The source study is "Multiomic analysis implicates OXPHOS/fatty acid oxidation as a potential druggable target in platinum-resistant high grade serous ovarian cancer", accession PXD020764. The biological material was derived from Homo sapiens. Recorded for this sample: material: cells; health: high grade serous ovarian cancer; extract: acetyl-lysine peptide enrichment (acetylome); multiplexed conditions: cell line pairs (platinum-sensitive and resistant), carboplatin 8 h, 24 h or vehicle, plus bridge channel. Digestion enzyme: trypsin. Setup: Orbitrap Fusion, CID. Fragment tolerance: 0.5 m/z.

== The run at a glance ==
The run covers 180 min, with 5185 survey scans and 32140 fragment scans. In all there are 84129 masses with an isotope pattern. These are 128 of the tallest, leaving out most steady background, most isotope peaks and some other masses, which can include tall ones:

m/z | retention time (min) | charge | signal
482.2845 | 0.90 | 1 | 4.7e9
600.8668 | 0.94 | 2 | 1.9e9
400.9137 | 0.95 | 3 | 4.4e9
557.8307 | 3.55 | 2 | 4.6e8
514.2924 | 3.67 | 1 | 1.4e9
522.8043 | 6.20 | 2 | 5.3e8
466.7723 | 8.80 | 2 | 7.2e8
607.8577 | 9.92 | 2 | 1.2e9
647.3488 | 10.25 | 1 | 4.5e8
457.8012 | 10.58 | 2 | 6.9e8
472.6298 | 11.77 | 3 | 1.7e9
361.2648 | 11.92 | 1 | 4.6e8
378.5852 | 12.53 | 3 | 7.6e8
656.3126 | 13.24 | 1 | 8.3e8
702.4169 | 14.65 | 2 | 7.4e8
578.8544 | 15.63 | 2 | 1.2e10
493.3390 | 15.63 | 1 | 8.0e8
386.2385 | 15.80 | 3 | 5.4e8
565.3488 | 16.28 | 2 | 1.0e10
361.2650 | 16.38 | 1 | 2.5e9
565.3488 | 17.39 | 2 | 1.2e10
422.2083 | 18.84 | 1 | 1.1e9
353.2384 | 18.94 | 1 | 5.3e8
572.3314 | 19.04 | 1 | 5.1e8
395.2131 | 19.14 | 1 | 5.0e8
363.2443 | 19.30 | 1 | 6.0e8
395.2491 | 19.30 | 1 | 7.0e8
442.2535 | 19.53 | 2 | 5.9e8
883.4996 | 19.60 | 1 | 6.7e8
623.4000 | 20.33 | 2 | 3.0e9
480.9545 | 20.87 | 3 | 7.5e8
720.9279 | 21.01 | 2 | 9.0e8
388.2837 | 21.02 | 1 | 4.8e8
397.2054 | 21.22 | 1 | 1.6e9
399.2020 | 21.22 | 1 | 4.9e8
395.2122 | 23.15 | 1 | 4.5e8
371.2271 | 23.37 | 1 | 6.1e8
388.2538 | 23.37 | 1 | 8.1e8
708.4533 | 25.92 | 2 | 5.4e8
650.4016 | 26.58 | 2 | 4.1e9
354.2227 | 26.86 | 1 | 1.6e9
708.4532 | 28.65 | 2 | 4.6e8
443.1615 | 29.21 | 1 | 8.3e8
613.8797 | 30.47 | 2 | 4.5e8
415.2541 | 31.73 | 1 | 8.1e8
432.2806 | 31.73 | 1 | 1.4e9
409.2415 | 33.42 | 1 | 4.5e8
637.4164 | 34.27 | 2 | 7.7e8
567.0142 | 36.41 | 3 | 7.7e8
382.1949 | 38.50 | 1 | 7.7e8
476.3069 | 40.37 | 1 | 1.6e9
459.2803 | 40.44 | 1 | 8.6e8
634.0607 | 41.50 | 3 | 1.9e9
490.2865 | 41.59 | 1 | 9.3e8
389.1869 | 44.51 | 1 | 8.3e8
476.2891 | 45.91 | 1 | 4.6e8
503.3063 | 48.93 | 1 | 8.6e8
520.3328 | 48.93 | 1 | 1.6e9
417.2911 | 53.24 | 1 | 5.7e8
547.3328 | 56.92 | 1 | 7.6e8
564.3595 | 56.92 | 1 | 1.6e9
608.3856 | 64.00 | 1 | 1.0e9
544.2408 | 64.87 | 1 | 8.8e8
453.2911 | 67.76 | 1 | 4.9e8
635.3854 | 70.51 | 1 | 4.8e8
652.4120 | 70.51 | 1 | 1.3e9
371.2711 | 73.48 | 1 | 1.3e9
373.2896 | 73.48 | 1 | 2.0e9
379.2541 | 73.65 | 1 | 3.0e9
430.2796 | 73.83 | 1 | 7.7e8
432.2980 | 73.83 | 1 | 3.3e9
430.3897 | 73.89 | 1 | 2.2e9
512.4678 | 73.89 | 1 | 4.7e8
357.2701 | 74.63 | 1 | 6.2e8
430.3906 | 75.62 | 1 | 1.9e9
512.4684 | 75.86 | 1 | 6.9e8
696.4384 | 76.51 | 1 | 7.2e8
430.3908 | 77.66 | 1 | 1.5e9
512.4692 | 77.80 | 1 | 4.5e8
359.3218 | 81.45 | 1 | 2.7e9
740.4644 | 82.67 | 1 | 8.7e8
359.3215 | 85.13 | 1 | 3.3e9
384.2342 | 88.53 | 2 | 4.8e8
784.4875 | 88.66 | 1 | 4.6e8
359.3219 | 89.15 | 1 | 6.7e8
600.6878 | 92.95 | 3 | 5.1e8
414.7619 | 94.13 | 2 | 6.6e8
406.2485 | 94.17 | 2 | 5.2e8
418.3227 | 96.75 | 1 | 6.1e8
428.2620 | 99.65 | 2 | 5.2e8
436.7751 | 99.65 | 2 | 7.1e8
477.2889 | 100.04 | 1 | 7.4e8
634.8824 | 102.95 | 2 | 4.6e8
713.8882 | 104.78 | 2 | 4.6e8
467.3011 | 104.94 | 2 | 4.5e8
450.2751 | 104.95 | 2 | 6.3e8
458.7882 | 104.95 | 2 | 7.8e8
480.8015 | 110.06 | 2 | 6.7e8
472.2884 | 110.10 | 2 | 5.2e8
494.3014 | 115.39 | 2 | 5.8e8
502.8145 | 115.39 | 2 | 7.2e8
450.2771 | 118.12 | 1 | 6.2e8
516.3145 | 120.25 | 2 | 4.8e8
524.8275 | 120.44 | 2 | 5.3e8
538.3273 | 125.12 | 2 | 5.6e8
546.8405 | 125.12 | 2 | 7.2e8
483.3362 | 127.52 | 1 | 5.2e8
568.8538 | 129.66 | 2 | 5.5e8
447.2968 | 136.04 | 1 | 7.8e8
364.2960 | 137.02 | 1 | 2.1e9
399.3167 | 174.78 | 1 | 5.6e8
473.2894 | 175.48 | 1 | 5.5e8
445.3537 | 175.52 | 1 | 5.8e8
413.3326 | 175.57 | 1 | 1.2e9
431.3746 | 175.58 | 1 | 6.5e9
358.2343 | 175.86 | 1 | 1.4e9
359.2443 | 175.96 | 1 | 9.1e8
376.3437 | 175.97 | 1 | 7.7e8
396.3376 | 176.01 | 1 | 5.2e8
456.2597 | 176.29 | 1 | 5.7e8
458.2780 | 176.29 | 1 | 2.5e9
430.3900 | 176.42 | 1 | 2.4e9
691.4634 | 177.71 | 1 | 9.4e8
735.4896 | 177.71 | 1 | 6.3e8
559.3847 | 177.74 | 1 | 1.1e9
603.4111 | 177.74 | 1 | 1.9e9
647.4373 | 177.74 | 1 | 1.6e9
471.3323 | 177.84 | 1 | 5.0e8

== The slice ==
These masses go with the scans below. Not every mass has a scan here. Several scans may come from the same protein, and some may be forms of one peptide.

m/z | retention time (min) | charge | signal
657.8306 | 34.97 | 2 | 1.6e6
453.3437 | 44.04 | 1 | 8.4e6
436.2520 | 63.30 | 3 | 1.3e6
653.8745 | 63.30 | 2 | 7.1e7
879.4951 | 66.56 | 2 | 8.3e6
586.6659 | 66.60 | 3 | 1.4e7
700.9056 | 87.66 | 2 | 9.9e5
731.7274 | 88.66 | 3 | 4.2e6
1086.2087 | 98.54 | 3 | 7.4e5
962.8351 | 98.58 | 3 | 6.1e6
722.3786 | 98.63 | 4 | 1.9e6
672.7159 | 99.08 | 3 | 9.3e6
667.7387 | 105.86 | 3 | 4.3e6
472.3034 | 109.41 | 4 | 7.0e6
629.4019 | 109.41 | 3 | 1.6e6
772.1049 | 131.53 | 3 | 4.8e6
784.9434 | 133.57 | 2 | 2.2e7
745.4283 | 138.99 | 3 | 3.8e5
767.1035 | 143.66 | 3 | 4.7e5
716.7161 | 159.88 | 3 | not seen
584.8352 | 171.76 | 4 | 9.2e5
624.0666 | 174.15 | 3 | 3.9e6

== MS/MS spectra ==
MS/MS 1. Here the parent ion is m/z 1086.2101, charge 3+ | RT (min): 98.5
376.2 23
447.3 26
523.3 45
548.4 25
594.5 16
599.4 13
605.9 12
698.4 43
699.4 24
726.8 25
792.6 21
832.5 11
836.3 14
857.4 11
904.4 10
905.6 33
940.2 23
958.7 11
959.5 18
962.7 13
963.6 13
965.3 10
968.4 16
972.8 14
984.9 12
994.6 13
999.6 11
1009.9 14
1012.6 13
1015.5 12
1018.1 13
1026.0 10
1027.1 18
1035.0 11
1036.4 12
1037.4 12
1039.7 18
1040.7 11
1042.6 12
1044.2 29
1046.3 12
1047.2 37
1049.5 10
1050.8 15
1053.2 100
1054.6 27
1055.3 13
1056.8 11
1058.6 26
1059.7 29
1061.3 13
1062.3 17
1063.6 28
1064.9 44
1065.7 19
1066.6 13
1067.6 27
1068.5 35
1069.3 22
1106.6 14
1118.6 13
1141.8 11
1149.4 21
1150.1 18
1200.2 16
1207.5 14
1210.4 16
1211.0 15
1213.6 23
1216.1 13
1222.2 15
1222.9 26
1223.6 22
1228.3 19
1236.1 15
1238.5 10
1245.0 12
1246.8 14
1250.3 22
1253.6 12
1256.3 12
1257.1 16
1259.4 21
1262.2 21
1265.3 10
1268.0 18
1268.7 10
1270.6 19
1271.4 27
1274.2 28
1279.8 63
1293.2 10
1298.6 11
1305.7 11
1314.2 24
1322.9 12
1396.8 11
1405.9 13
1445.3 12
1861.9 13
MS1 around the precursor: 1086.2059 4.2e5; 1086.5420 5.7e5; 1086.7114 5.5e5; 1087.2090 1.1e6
Likeliest peptide: (+229.16)-HTGPGILSM(+15.99)ANAGPNTNGSQFFIC(+47.98)TAK(+229.16) (prob. 80%); alternatively (+229.16)-HTGP(+15.99)GILSMANAGPNTNGSQFFIC(+47.98)TAK(+229.16) (prob. 10%)
Too few site-determining ions to place the modification firmly.
Protein: Peptidyl-prolyl cis-trans isomerase A (PPIA, P62937)
Peak annotations (top candidate):
376.2	y1 +K(+229.16)
447.3	y2 +A
548.4	y3 +T
699.4	y4 +C(+47.98)
959.5	y6 +FI
1106.6	y7 +F
1861.9	y15
1059.7	y18(2+) +ANA
905.6	b7
605.9	b10(2+) +SM(+15.99)A
698.4	b12(2+) +NA
726.8	b13(2+) +G
832.5	b15(2+) +PN
940.2	b17(2+) +TN
1279.8	b23(2+)
1405.9	b25(2+) +C(+47.98)T
1396.8	b25-H2O(2+)

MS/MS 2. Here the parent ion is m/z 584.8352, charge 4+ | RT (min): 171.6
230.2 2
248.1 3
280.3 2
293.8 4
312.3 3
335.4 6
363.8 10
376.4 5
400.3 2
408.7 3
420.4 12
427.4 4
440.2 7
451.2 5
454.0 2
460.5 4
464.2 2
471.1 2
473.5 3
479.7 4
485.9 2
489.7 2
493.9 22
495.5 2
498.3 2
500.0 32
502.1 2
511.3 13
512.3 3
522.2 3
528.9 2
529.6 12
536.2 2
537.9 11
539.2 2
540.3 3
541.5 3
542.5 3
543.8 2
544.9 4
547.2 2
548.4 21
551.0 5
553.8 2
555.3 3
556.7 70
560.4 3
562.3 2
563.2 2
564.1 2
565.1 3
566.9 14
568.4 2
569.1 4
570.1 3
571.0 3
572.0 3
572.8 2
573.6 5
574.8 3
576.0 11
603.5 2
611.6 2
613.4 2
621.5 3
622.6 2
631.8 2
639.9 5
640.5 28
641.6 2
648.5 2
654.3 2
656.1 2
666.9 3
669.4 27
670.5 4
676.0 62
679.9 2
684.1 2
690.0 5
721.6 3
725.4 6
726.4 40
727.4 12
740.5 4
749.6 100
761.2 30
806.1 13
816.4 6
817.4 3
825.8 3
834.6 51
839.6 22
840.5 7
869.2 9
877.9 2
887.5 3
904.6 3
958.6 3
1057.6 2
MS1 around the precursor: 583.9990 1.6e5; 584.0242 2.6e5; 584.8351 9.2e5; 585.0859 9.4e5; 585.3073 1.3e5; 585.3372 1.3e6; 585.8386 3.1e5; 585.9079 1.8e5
Likeliest peptide: (+229.16)-GLVGIGLFALAHAAFSAAQHR (prob. 99%)
Protein: ER membrane protein complex subunit 5 (MMGT1, Q8N4V1)
Peak annotations:
312.3	y2 +HR
440.2	y3 +Q
511.3	y4 +A
669.4	y6 +SA
816.4	y7 +F
887.5	y8 +A
548.4	y10(2+) +HA
640.5	y12(2+) +LA
676.0	y13(2+) +A
749.6	y14(2+) +F
500.0	y14(3+)
806.1	y15(2+) +L
537.9	y15(3+)
556.7	y16(3+) +G
726.4	b6
363.8	b6(2+)
839.6	b7 +L
420.4	b7(2+)
529.6	b9(2+) +FA
690.0	b12(2+) +LAH
725.4	b13(2+) +A
761.2	b14(2+) +A
869.2	b16-H2O(2+)
493.9	b8(2+) or y14-H2O(3+)
834.6	y16(2+) or b15(2+)
512.3	y4 13C
670.5	y6 13C
727.4	b6 13C
817.4	y7 13C
840.5	b7 13C

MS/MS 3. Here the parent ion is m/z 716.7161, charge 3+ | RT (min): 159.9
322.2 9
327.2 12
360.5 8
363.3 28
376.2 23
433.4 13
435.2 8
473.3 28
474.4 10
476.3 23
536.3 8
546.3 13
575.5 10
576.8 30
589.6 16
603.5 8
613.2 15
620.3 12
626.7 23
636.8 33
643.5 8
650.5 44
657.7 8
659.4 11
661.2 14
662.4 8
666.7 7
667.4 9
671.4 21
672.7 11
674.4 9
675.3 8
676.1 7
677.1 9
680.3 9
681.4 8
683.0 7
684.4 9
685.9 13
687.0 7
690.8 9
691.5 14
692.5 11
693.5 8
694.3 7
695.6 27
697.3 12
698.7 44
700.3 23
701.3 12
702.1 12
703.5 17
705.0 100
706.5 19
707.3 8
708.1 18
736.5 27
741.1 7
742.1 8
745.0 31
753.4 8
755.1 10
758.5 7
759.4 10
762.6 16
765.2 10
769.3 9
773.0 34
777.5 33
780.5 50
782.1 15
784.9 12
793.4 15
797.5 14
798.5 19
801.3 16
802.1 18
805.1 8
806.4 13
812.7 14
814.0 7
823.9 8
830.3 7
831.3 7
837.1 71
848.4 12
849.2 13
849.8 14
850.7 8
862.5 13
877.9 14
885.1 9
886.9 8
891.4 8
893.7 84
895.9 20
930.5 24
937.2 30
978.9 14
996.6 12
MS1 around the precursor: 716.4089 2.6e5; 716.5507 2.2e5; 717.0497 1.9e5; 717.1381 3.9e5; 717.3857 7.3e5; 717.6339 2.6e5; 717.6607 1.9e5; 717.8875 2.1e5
Likeliest peptide: (+229.16)-FNEPGSQYFIFLLSTR (prob. 90%)
Protein: SWI/SNF-related matrix-associated actin-dependent regulator of chromatin subfamily A member 2 (SMARCA2, P51531)
Peak annotations:
363.3	y3 +STR
476.3	y4 +L
736.5	y6 +FL
996.6	y8 +FI
765.2	y13(2+)
620.3	b3 +(+229.16)-FNE
576.8	b8(2+)
650.5	b9(2+) +F
780.5	b11(2+) +IF
837.1	b12(2+) +L
893.7	b13(2+) +L
937.2	b14(2+) +S

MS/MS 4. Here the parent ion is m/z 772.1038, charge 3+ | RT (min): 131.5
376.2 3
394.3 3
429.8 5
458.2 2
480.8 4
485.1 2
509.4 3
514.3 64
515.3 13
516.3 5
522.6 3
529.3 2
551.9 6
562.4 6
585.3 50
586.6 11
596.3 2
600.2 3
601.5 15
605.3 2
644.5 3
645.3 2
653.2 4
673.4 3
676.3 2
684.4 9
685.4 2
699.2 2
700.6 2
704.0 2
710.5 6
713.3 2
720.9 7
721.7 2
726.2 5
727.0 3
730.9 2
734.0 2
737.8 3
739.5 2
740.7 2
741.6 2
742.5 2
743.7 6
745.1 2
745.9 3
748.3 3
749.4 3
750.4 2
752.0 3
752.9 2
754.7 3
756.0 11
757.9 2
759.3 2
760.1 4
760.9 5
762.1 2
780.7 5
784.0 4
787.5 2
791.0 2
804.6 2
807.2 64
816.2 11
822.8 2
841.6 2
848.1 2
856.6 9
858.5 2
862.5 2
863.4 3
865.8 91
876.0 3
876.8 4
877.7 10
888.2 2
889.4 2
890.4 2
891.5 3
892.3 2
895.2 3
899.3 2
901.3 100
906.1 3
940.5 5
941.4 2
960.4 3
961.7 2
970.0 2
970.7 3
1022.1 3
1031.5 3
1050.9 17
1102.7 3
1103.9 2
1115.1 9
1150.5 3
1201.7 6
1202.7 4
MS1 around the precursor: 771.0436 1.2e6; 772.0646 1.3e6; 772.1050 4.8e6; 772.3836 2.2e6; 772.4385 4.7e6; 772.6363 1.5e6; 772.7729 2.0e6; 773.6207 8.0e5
Likeliest peptide: (+229.16)-DFLAGGVAAAVSK(+42.01)TAVAPIER (prob. 99%)
Protein: ADP/ATP translocase 1 (SLC25A4, P12235)
Peak annotations:
514.3	y4
585.3	y5 +A
684.4	y6 +V
713.3	y14(2+)
676.3	b4
960.4	b8
1031.5	b9 +A
1201.7	b11 +AV
601.5	b11(2+)
816.2	b15(2+)
865.8	b16(2+) +V
901.3	b17(2+) +A
807.2	b15-H2O(2+)
856.6	y8 or b16-H2O(2+)
515.3	y4 13C
685.4	y6 13C
1202.7	b11 13C

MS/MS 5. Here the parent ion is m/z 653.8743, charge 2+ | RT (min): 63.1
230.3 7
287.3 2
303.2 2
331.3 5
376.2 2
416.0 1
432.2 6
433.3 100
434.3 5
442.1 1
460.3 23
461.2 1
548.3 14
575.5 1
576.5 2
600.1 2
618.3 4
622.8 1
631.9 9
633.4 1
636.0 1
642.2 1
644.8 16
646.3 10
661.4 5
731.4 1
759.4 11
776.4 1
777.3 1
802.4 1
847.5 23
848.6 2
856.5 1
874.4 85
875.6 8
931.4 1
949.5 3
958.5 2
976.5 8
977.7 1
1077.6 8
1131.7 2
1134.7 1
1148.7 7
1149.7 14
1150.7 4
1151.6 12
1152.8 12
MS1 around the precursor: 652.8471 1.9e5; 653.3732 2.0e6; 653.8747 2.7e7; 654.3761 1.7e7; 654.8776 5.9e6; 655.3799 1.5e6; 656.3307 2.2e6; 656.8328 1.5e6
Likeliest peptide: (+229.16)-TEWLDGK(+229.16) (prob. 99%)
Protein: Peptidyl-prolyl cis-trans isomerase A (PPIA, P62937) (or a close relative)
Peak annotations:
376.2	y1 +K(+229.16)
433.3	y2 +G
548.3	y3 +D
661.4	y4 +L
847.5	y5 +W
976.5	y6 +E
460.3	b2 +(+229.16)-TE
646.3	b3 +W
759.4	b4 +L
874.4	b5 +D
856.5	b5-H2O
303.2	a1
432.2	a2
618.3	a3
644.8	precursor-H2O(2+)
434.3	y2 13C
461.2	b2 13C
848.6	y5 13C
875.6	b5 13C
977.7	y6 13C

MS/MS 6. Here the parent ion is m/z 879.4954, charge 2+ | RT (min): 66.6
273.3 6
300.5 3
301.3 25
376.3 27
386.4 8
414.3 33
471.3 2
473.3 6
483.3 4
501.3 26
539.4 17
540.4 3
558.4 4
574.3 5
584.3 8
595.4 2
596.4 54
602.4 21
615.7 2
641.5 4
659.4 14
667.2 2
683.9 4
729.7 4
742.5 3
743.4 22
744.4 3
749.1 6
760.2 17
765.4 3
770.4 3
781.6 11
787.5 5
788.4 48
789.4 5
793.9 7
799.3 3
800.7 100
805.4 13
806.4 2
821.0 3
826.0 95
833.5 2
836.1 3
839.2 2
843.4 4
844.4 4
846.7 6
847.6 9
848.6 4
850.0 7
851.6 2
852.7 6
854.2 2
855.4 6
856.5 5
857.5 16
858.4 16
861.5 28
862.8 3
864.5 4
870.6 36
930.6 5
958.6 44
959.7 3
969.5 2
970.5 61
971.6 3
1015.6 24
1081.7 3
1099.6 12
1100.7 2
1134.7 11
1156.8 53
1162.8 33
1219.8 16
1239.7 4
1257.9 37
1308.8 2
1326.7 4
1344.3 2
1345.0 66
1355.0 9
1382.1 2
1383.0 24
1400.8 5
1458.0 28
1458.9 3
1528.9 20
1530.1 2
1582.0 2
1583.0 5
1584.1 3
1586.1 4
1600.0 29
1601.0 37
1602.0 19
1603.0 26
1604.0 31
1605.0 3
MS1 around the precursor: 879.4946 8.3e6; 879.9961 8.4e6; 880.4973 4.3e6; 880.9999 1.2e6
Likeliest peptide: (+229.16)-ALSTGEK(+42.01)GFGYK(+229.16) (prob. 99%)
Protein: Peptidyl-prolyl cis-trans isomerase A (PPIA, P62937)
Peak annotations:
376.3	y1 +K(+229.16)
539.4	y2 +Y
596.4	y3 +G
743.4	y4 +F
800.7	y5 +G
970.5	y6 +K(+42.01)
1099.6	y7 +E
1156.8	y8 +G
1257.9	y9 +T
1345.0	y10 +S
1458.0	y11 +L
301.3	b1 +(+229.16)-A
414.3	b2 +L
501.3	b3 +S
602.4	b4 +T
659.4	b5 +G
788.4	b6 +E
958.6	b7 +K(+42.01)
1015.6	b8 +G
1162.8	b9 +F
1219.8	b10 +G
1383.0	b11 +Y
1081.7	y7-H2O
1239.7	y9-H2O
1326.7	y10-H2O
483.3	b3-H2O
584.3	b4-H2O
641.5	b5-H2O
770.4	b6-H2O
273.3	a1
386.4	a2
473.3	a3
574.3	a4
930.6	a7
1134.7	a9
870.6	precursor-H2O(2+)
540.4	y2 13C
744.4	y4 13C
789.4	b6 13C
959.7	b7 13C
971.6	y6 13C
1100.7	y7 13C
1458.9	y11 13C

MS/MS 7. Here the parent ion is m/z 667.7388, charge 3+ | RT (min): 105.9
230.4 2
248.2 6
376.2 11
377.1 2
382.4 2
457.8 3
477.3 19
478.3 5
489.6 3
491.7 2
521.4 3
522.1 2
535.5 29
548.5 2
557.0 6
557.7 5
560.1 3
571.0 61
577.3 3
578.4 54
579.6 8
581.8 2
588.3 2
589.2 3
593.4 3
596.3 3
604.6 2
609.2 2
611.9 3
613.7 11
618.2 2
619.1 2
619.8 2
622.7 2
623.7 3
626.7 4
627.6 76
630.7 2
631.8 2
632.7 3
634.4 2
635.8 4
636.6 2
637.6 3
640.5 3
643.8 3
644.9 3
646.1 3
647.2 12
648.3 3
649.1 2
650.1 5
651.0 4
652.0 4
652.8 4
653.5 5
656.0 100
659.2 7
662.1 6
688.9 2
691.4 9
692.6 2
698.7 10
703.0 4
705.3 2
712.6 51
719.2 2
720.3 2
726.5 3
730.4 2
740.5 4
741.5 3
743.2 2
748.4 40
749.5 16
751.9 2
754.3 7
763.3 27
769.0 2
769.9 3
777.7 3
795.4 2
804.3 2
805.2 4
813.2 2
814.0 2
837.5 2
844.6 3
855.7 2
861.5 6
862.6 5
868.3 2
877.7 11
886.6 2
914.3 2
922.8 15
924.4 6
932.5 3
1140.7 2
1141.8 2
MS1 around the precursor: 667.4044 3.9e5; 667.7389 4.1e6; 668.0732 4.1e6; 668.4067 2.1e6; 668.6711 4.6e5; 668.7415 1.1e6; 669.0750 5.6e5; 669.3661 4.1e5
Likeliest peptide: unknown

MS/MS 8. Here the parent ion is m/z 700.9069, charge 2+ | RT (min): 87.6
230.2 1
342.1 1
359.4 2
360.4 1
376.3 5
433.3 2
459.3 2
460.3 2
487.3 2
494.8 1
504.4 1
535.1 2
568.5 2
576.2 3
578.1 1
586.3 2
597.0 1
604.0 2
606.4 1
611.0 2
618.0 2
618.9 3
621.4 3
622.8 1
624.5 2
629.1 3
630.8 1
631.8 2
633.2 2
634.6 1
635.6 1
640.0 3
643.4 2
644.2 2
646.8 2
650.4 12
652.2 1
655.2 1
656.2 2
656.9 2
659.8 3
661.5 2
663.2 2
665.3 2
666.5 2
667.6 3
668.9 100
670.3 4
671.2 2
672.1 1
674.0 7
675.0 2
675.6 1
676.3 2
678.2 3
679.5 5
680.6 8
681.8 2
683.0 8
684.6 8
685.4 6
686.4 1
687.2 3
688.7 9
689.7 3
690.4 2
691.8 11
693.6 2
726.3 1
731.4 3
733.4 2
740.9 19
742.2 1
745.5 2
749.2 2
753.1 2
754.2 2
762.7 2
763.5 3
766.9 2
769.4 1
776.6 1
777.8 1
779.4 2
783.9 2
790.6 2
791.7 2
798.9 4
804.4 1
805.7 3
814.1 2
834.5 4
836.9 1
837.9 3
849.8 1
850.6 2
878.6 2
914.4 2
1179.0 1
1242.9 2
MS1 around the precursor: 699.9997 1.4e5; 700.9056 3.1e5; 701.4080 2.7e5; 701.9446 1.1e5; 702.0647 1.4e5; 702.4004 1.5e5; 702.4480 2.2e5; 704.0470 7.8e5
Likeliest peptide: (+229.16)-ASVMLFM(+15.99)K(+229.16) (prob. 90%)
Protein: Glutaredoxin-3 (GLRX3, O76003)
Peak annotations:
376.3	y1 +K(+229.16)
670.3	y3 +FM(+15.99)
731.4	b5
459.3	a3
691.8	precursor-H2O(2+)
671.2	y3 13C

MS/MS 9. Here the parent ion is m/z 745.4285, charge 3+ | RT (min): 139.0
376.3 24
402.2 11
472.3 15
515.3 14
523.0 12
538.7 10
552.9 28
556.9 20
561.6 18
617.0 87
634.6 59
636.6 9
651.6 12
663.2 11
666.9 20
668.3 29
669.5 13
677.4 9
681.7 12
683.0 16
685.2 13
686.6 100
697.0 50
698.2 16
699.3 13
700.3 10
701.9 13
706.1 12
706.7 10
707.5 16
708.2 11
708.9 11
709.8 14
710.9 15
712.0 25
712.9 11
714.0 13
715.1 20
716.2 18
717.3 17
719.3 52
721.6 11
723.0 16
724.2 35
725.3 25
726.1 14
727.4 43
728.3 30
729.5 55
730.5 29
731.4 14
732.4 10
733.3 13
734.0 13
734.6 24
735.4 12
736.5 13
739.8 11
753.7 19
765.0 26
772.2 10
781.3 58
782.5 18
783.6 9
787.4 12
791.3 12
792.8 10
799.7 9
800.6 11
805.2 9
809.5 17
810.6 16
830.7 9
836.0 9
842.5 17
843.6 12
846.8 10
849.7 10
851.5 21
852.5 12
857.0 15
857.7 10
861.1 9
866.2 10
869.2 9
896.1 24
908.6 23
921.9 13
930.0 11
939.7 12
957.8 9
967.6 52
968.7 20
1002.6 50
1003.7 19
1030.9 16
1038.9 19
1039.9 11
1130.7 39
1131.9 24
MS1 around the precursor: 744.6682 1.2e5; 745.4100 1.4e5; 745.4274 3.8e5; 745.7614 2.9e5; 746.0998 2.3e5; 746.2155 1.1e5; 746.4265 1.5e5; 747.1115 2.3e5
Likeliest peptide: (+229.16)-ELPVLWHQC(+57.02)LLTLVQR (prob. 99%)
Protein: Bystin (BYSL, Q13895)
Peak annotations:
402.2	y3 +VQR
515.3	y4 +L
729.5	y6 +LT
842.5	y7 +L
1002.6	y8 +C(+57.02)
1130.7	y9 +Q
634.6	y10(2+) +H
727.4	y11(2+) +W
472.3	b2 +(+229.16)-EL
668.3	b4 +PV
967.6	b6 +LW
617.0	b8(2+) +HQ
697.0	b9(2+) +C(+57.02)
669.5	b4 13C
730.5	y6 13C
843.6	y7 13C
968.7	b6 13C
1003.7	y8 13C

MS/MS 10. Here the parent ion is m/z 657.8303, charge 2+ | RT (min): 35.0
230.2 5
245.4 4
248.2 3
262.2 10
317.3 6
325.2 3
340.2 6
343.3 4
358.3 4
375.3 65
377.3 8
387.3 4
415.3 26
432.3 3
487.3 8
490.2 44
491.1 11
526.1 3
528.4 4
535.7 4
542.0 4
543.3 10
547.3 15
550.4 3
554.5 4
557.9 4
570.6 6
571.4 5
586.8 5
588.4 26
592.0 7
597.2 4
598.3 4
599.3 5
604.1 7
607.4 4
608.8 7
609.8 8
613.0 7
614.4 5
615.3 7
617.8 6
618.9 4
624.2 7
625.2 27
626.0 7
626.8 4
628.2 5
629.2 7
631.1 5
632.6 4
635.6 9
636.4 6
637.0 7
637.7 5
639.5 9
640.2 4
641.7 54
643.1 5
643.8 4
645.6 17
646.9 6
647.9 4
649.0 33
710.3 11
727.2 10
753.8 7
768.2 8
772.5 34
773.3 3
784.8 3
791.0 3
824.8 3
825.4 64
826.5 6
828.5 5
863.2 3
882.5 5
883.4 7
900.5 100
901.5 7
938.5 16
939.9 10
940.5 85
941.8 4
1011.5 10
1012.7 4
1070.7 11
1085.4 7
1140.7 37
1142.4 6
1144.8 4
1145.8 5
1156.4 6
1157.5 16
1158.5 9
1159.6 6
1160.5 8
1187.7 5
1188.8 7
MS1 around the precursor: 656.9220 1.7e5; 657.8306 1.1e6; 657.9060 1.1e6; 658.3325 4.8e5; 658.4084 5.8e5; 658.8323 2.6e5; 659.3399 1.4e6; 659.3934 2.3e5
Likeliest peptide: (+229.16)-FK(+42.01)YDDAER (prob. 99%)
Protein: Elongation factor 1-delta (EEF1D, P29692)
Peak annotations:
375.3	y3 +AER
490.2	y4 +D
768.2	y6 +YD
938.5	y7 +K(+42.01)
377.3	b1 +(+229.16)-F
547.3	b2 +K(+42.01)
710.3	b3 +Y
825.4	b4 +D
940.5	b5 +D
1011.5	b6 +A
1140.7	b7 +E
588.4	y5-NH3
649.0	precursor-H2O(2+)
491.1	y4 13C
826.5	b4 13C

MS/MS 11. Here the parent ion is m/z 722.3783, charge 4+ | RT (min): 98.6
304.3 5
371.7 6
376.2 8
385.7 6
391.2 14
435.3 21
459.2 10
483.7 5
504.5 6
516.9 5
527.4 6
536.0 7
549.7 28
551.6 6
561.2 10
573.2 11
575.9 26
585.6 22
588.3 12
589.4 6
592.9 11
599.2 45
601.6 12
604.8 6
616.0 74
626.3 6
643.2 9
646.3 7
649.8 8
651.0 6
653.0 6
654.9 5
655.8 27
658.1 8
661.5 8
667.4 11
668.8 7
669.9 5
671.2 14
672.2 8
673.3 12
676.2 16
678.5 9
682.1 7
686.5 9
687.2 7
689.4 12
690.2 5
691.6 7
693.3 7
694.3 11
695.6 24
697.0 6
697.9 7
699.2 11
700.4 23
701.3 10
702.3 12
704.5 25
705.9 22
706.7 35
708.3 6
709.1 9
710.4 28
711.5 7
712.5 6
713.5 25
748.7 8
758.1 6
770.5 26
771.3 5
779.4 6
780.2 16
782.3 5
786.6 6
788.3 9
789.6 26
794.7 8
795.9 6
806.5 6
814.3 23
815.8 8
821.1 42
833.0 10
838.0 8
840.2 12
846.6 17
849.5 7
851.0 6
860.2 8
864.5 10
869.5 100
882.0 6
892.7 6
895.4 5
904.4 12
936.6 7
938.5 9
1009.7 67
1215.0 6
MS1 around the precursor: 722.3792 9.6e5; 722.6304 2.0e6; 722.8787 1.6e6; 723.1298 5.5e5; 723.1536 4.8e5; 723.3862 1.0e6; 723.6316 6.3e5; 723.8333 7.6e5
Likeliest peptide: (+229.16)-VDK(+42.01)GVVPLAGTDGETTTQGLDGLSER (prob. 99%)
Protein: Fructose-bisphosphate aldolase C (ALDOC, P09972)
Peak annotations:
304.3	y2 +ER
391.2	y3 +S
561.2	y5 +GL
676.2	y6 +D
846.6	y8 +GL
904.4	y18(2+)
1009.7	y20(2+) +PL
671.2	b4
770.5	b5 +V
435.3	b6(2+) +V
575.9	b9(2+) +PLA
672.2	b4 13C

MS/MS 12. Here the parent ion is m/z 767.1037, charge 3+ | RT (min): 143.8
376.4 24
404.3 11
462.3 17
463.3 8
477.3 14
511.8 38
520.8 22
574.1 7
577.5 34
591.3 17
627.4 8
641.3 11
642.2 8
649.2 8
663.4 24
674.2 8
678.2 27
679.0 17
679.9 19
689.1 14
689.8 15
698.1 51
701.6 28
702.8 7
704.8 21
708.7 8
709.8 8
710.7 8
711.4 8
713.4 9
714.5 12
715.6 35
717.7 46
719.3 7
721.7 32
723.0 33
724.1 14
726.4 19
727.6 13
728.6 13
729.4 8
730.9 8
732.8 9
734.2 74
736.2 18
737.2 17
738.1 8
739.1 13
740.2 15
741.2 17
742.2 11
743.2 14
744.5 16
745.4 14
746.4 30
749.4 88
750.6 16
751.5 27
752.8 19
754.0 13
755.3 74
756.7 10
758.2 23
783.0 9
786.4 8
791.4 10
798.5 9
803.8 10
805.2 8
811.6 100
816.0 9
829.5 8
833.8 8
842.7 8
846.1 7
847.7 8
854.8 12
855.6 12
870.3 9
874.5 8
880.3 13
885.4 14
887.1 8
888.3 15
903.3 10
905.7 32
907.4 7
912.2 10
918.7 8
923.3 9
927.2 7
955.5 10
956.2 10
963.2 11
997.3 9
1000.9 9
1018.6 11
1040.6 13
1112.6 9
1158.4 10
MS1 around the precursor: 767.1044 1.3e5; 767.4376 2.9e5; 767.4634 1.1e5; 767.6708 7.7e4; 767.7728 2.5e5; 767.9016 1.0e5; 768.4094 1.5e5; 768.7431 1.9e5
Likeliest peptide: (+229.16)-ALNVVQSVLQINLSNSTNR (prob. 90%)
Protein: Nucleolar protein 8 (NOL8, Q76FK4)
Peak annotations:
477.3	y4
591.3	y5 +N
678.2	y6 +S
791.4	y7 +L
1018.6	y9 +IN
679.9	y12(2+) +VLQ
723.0	y13(2+) +S
627.4	b4
726.4	b5 +V
1040.6	b8 +QSV
577.5	b9(2+) +L
641.3	b10(2+) +Q
698.1	b11(2+) +I
755.3	b12(2+) +N
811.6	b13(2+) +L
912.2	b15(2+) +SN
955.5	b16(2+) +S
846.1	b14-H2O(2+)

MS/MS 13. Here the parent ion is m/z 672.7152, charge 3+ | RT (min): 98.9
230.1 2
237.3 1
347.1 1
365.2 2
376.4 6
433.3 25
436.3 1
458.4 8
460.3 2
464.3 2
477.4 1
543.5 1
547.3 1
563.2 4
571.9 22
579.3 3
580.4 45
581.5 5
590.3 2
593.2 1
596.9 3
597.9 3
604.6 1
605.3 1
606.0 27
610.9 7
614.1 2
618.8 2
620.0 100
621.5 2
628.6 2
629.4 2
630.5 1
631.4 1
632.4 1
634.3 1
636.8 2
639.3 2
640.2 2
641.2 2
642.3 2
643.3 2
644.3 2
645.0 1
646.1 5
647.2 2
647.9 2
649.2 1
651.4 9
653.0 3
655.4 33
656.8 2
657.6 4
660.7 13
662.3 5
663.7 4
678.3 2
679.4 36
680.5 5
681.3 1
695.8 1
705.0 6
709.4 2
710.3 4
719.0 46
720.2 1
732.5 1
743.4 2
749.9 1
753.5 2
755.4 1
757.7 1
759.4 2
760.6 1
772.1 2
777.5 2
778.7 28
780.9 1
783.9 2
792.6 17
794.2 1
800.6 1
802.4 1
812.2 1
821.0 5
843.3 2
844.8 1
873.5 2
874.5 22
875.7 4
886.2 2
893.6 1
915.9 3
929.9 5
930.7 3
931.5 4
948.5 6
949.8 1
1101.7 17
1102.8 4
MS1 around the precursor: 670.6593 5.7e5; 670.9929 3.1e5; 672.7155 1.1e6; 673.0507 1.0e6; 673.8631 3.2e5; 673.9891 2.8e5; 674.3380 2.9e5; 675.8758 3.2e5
Compared with scan 5, the neutral mass is about 709.39 Da heavier. The peaks in common include scan 5's b2, b4, b5, y1 and y2.
Likeliest peptide: (+229.16)-TEWLDGK(+42.01)HVVFGK(+229.16) (prob. 99%)
Protein: Peptidyl-prolyl cis-trans isomerase A (PPIA, P62937)
Peak annotations:
376.4	y1 +K(+229.16)
433.3	y2 +G
580.4	y3 +F
679.4	y4 +V
778.7	y5 +V
458.4	y6(2+) +H
571.9	y8(2+) +GK(+42.01)
629.4	y9(2+) +D
460.3	b2 +(+229.16)-TE
759.4	b4 +WL
874.5	b5 +D
931.5	b6 +G
1101.7	b7 +K(+42.01)
620.0	b8(2+) +H
719.0	b10(2+) +VV
792.6	b11(2+) +F
821.0	b12(2+) +G
610.9	b8-H2O(2+)
660.7	b9-H2O(2+)
581.5	y3 13C
680.5	y4 13C
760.6	b4 13C
875.7	b5 13C
1102.8	b7 13C

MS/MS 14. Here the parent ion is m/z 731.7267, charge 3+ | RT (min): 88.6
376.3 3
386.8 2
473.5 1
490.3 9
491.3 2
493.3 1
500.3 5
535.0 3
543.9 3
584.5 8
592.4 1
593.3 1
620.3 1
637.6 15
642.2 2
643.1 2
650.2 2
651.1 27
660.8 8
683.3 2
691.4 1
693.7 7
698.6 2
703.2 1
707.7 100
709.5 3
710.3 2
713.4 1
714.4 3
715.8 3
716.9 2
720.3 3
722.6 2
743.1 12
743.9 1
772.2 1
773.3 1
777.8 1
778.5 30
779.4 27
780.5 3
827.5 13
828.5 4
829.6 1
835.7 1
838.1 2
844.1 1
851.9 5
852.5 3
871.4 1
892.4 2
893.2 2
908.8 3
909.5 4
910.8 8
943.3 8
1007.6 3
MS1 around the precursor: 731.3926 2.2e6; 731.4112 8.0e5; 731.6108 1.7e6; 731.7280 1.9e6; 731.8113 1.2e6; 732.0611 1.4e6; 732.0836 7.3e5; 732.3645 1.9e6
Likeliest peptide: (+229.16)-FEEHVQSVDIAAFNK(+229.16) with an M+1 precursor (prob. 65%); alternatively (+229.16)-FEEHVQSVDIAAFN(+0.98)K(+229.16) (prob. 10%); alternatively (+229.16)-FEEHVQ(+0.98)SVDIAAFNK(+229.16) (prob. 5%)
Protein: Elongation factor 1-delta (EEF1D, P29692)
Peak annotations (top candidate):
376.3	y1 +K(+229.16)
490.3	y2 +N
637.6	y3 +F
1007.6	y7
500.3	b6(2+)
543.9	b7(2+) +S
651.1	b9(2+) +VD
707.7	b10(2+) +I
743.1	b11(2+) +A
778.5	b12(2+) +A
851.9	b13(2+) +F
584.5	b8-H2O(2+)
491.3	y2 13C

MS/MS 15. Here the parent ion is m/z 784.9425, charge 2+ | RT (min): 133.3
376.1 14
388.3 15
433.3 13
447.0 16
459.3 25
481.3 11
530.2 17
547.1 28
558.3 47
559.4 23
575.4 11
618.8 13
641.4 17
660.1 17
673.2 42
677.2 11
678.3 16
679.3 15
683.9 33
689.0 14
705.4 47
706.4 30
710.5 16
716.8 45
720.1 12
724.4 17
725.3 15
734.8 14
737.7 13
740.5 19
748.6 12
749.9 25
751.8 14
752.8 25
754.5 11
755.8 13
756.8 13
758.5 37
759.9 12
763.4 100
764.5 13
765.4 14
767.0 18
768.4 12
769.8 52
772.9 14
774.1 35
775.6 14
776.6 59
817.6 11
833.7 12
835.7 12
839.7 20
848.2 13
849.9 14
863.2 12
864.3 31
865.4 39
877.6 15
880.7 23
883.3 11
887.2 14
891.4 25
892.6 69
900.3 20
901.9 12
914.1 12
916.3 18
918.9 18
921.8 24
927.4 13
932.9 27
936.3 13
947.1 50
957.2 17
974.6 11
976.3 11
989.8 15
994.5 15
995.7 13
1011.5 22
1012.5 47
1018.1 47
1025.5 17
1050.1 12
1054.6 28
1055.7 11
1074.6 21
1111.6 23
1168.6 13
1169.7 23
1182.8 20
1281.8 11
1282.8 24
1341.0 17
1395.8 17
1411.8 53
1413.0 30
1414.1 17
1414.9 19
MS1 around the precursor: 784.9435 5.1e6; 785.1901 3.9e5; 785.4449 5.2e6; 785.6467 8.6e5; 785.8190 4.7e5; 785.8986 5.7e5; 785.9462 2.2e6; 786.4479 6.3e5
Likeliest peptide: (+229.16)-GTAVFWYNLLR (prob. 90%)
Protein: Prolyl 4-hydroxylase subunit alpha-2 (P4HA2, O15460)
Peak annotations:
678.3	y5
864.3	y6 +W
1011.5	y7 +F
1282.8	y10 +TAV
388.3	b2 +(+229.16)-GT
459.3	b3 +A
558.3	b4 +V
705.4	b5 +F
891.4	b6 +W
1054.6	b7 +Y
1168.6	b8 +N
1281.8	b9 +L
530.2	a4
559.4	b4 13C
1055.7	b7 13C

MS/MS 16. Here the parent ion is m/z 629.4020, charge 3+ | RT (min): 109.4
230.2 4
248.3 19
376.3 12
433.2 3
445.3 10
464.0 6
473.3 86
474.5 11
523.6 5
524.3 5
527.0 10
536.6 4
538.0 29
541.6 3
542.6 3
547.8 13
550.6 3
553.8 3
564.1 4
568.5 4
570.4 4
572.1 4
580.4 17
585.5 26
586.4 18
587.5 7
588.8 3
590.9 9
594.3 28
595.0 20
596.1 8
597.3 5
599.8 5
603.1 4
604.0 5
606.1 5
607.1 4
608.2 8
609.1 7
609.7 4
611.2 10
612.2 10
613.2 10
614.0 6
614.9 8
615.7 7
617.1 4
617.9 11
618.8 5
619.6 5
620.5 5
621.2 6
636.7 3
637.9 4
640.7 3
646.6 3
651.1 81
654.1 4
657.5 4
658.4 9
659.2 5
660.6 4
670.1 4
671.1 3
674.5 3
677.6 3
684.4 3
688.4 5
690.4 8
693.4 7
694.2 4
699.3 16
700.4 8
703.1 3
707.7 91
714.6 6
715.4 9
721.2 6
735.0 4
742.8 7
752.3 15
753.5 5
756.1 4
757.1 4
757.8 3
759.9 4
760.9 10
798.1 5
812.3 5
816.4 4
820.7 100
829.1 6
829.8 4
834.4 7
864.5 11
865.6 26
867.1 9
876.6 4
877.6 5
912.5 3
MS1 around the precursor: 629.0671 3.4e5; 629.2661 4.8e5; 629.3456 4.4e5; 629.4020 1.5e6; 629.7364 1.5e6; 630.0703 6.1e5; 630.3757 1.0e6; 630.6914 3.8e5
Likeliest peptide: (+229.16)-ILPRSDYIIIPK(+229.16) (prob. 95%)
Protein: HMG domain-containing protein 3 (HMGXB3, Q12766)
Peak annotations:
376.3	y1 +K(+229.16)
473.3	y2 +P
699.3	y4 +II
538.0	b7(2+)
594.3	b8(2+) +I
651.1	b9(2+) +I
707.7	b10(2+) +I
580.4	y8-H2O(2+)
658.4	y9-H2O(2+)
585.5	b8-H2O(2+)
474.5	y2 13C
700.4	y4 13C

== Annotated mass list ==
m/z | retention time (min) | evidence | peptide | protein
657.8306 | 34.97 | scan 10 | (+229.16)-FK(+42.01)YDDAER | EEF1D
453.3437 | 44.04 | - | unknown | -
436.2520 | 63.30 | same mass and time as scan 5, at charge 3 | (+229.16)-TEWLDGK(+229.16) | PPIA (or a close relative)
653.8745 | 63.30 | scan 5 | (+229.16)-TEWLDGK(+229.16) | PPIA (or a close relative)
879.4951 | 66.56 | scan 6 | (+229.16)-ALSTGEK(+42.01)GFGYK(+229.16) | PPIA
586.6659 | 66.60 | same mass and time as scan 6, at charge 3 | (+229.16)-ALSTGEK(+42.01)GFGYK(+229.16) | PPIA
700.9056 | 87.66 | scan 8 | (+229.16)-ASVMLFM(+15.99)K(+229.16) | GLRX3
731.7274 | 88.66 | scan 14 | (+229.16)-FEEHVQSVDIAAFNK(+229.16) with an M+1 precursor (modification uncertain) | EEF1D
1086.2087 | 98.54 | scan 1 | (+229.16)-HTGPGILSM(+15.99)ANAGPNTNGSQFFIC(+47.98)TAK(+229.16) (site uncertain) | PPIA
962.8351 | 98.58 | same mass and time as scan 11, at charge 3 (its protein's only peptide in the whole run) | (+229.16)-VDK(+42.01)GVVPLAGTDGETTTQGLDGLSER | ALDOC (rests on one peptide)
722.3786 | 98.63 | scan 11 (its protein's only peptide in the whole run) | (+229.16)-VDK(+42.01)GVVPLAGTDGETTTQGLDGLSER | ALDOC (rests on one peptide)
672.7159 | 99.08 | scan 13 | (+229.16)-TEWLDGK(+42.01)HVVFGK(+229.16) | PPIA
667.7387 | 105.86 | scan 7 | unknown | -
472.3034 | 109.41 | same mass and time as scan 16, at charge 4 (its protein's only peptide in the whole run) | (+229.16)-ILPRSDYIIIPK(+229.16) | HMGXB3 (rests on one peptide)
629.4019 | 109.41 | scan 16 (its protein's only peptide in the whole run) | (+229.16)-ILPRSDYIIIPK(+229.16) | HMGXB3 (rests on one peptide)
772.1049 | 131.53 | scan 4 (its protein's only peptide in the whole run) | (+229.16)-DFLAGGVAAAVSK(+42.01)TAVAPIER | SLC25A4 (rests on one peptide)
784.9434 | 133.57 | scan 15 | (+229.16)-GTAVFWYNLLR | P4HA2
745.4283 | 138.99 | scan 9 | (+229.16)-ELPVLWHQC(+57.02)LLTLVQR | BYSL
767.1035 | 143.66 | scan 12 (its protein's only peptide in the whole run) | (+229.16)-ALNVVQSVLQINLSNSTNR | NOL8 (rests on one peptide)
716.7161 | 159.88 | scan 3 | (+229.16)-FNEPGSQYFIFLLSTR | SMARCA2
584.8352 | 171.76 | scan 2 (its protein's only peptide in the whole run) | (+229.16)-GLVGIGLFALAHAAFSAAQHR | MMGT1 (rests on one peptide)
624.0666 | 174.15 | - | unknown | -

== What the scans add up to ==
- Scans 1, 5, 6 and 13: 4 peptides of Peptidyl-prolyl cis-trans isomerase A (PPIA, P62937). These scans cover residues 38-49 and 92-131 of its 165 residues. 1 of the peptides could also come from a close relative.
- Scans 10 and 14: 2 peptides of Elongation factor 1-delta (EEF1D, P29692). These scans cover residues 16-23 and 266-280 of its 281 residues.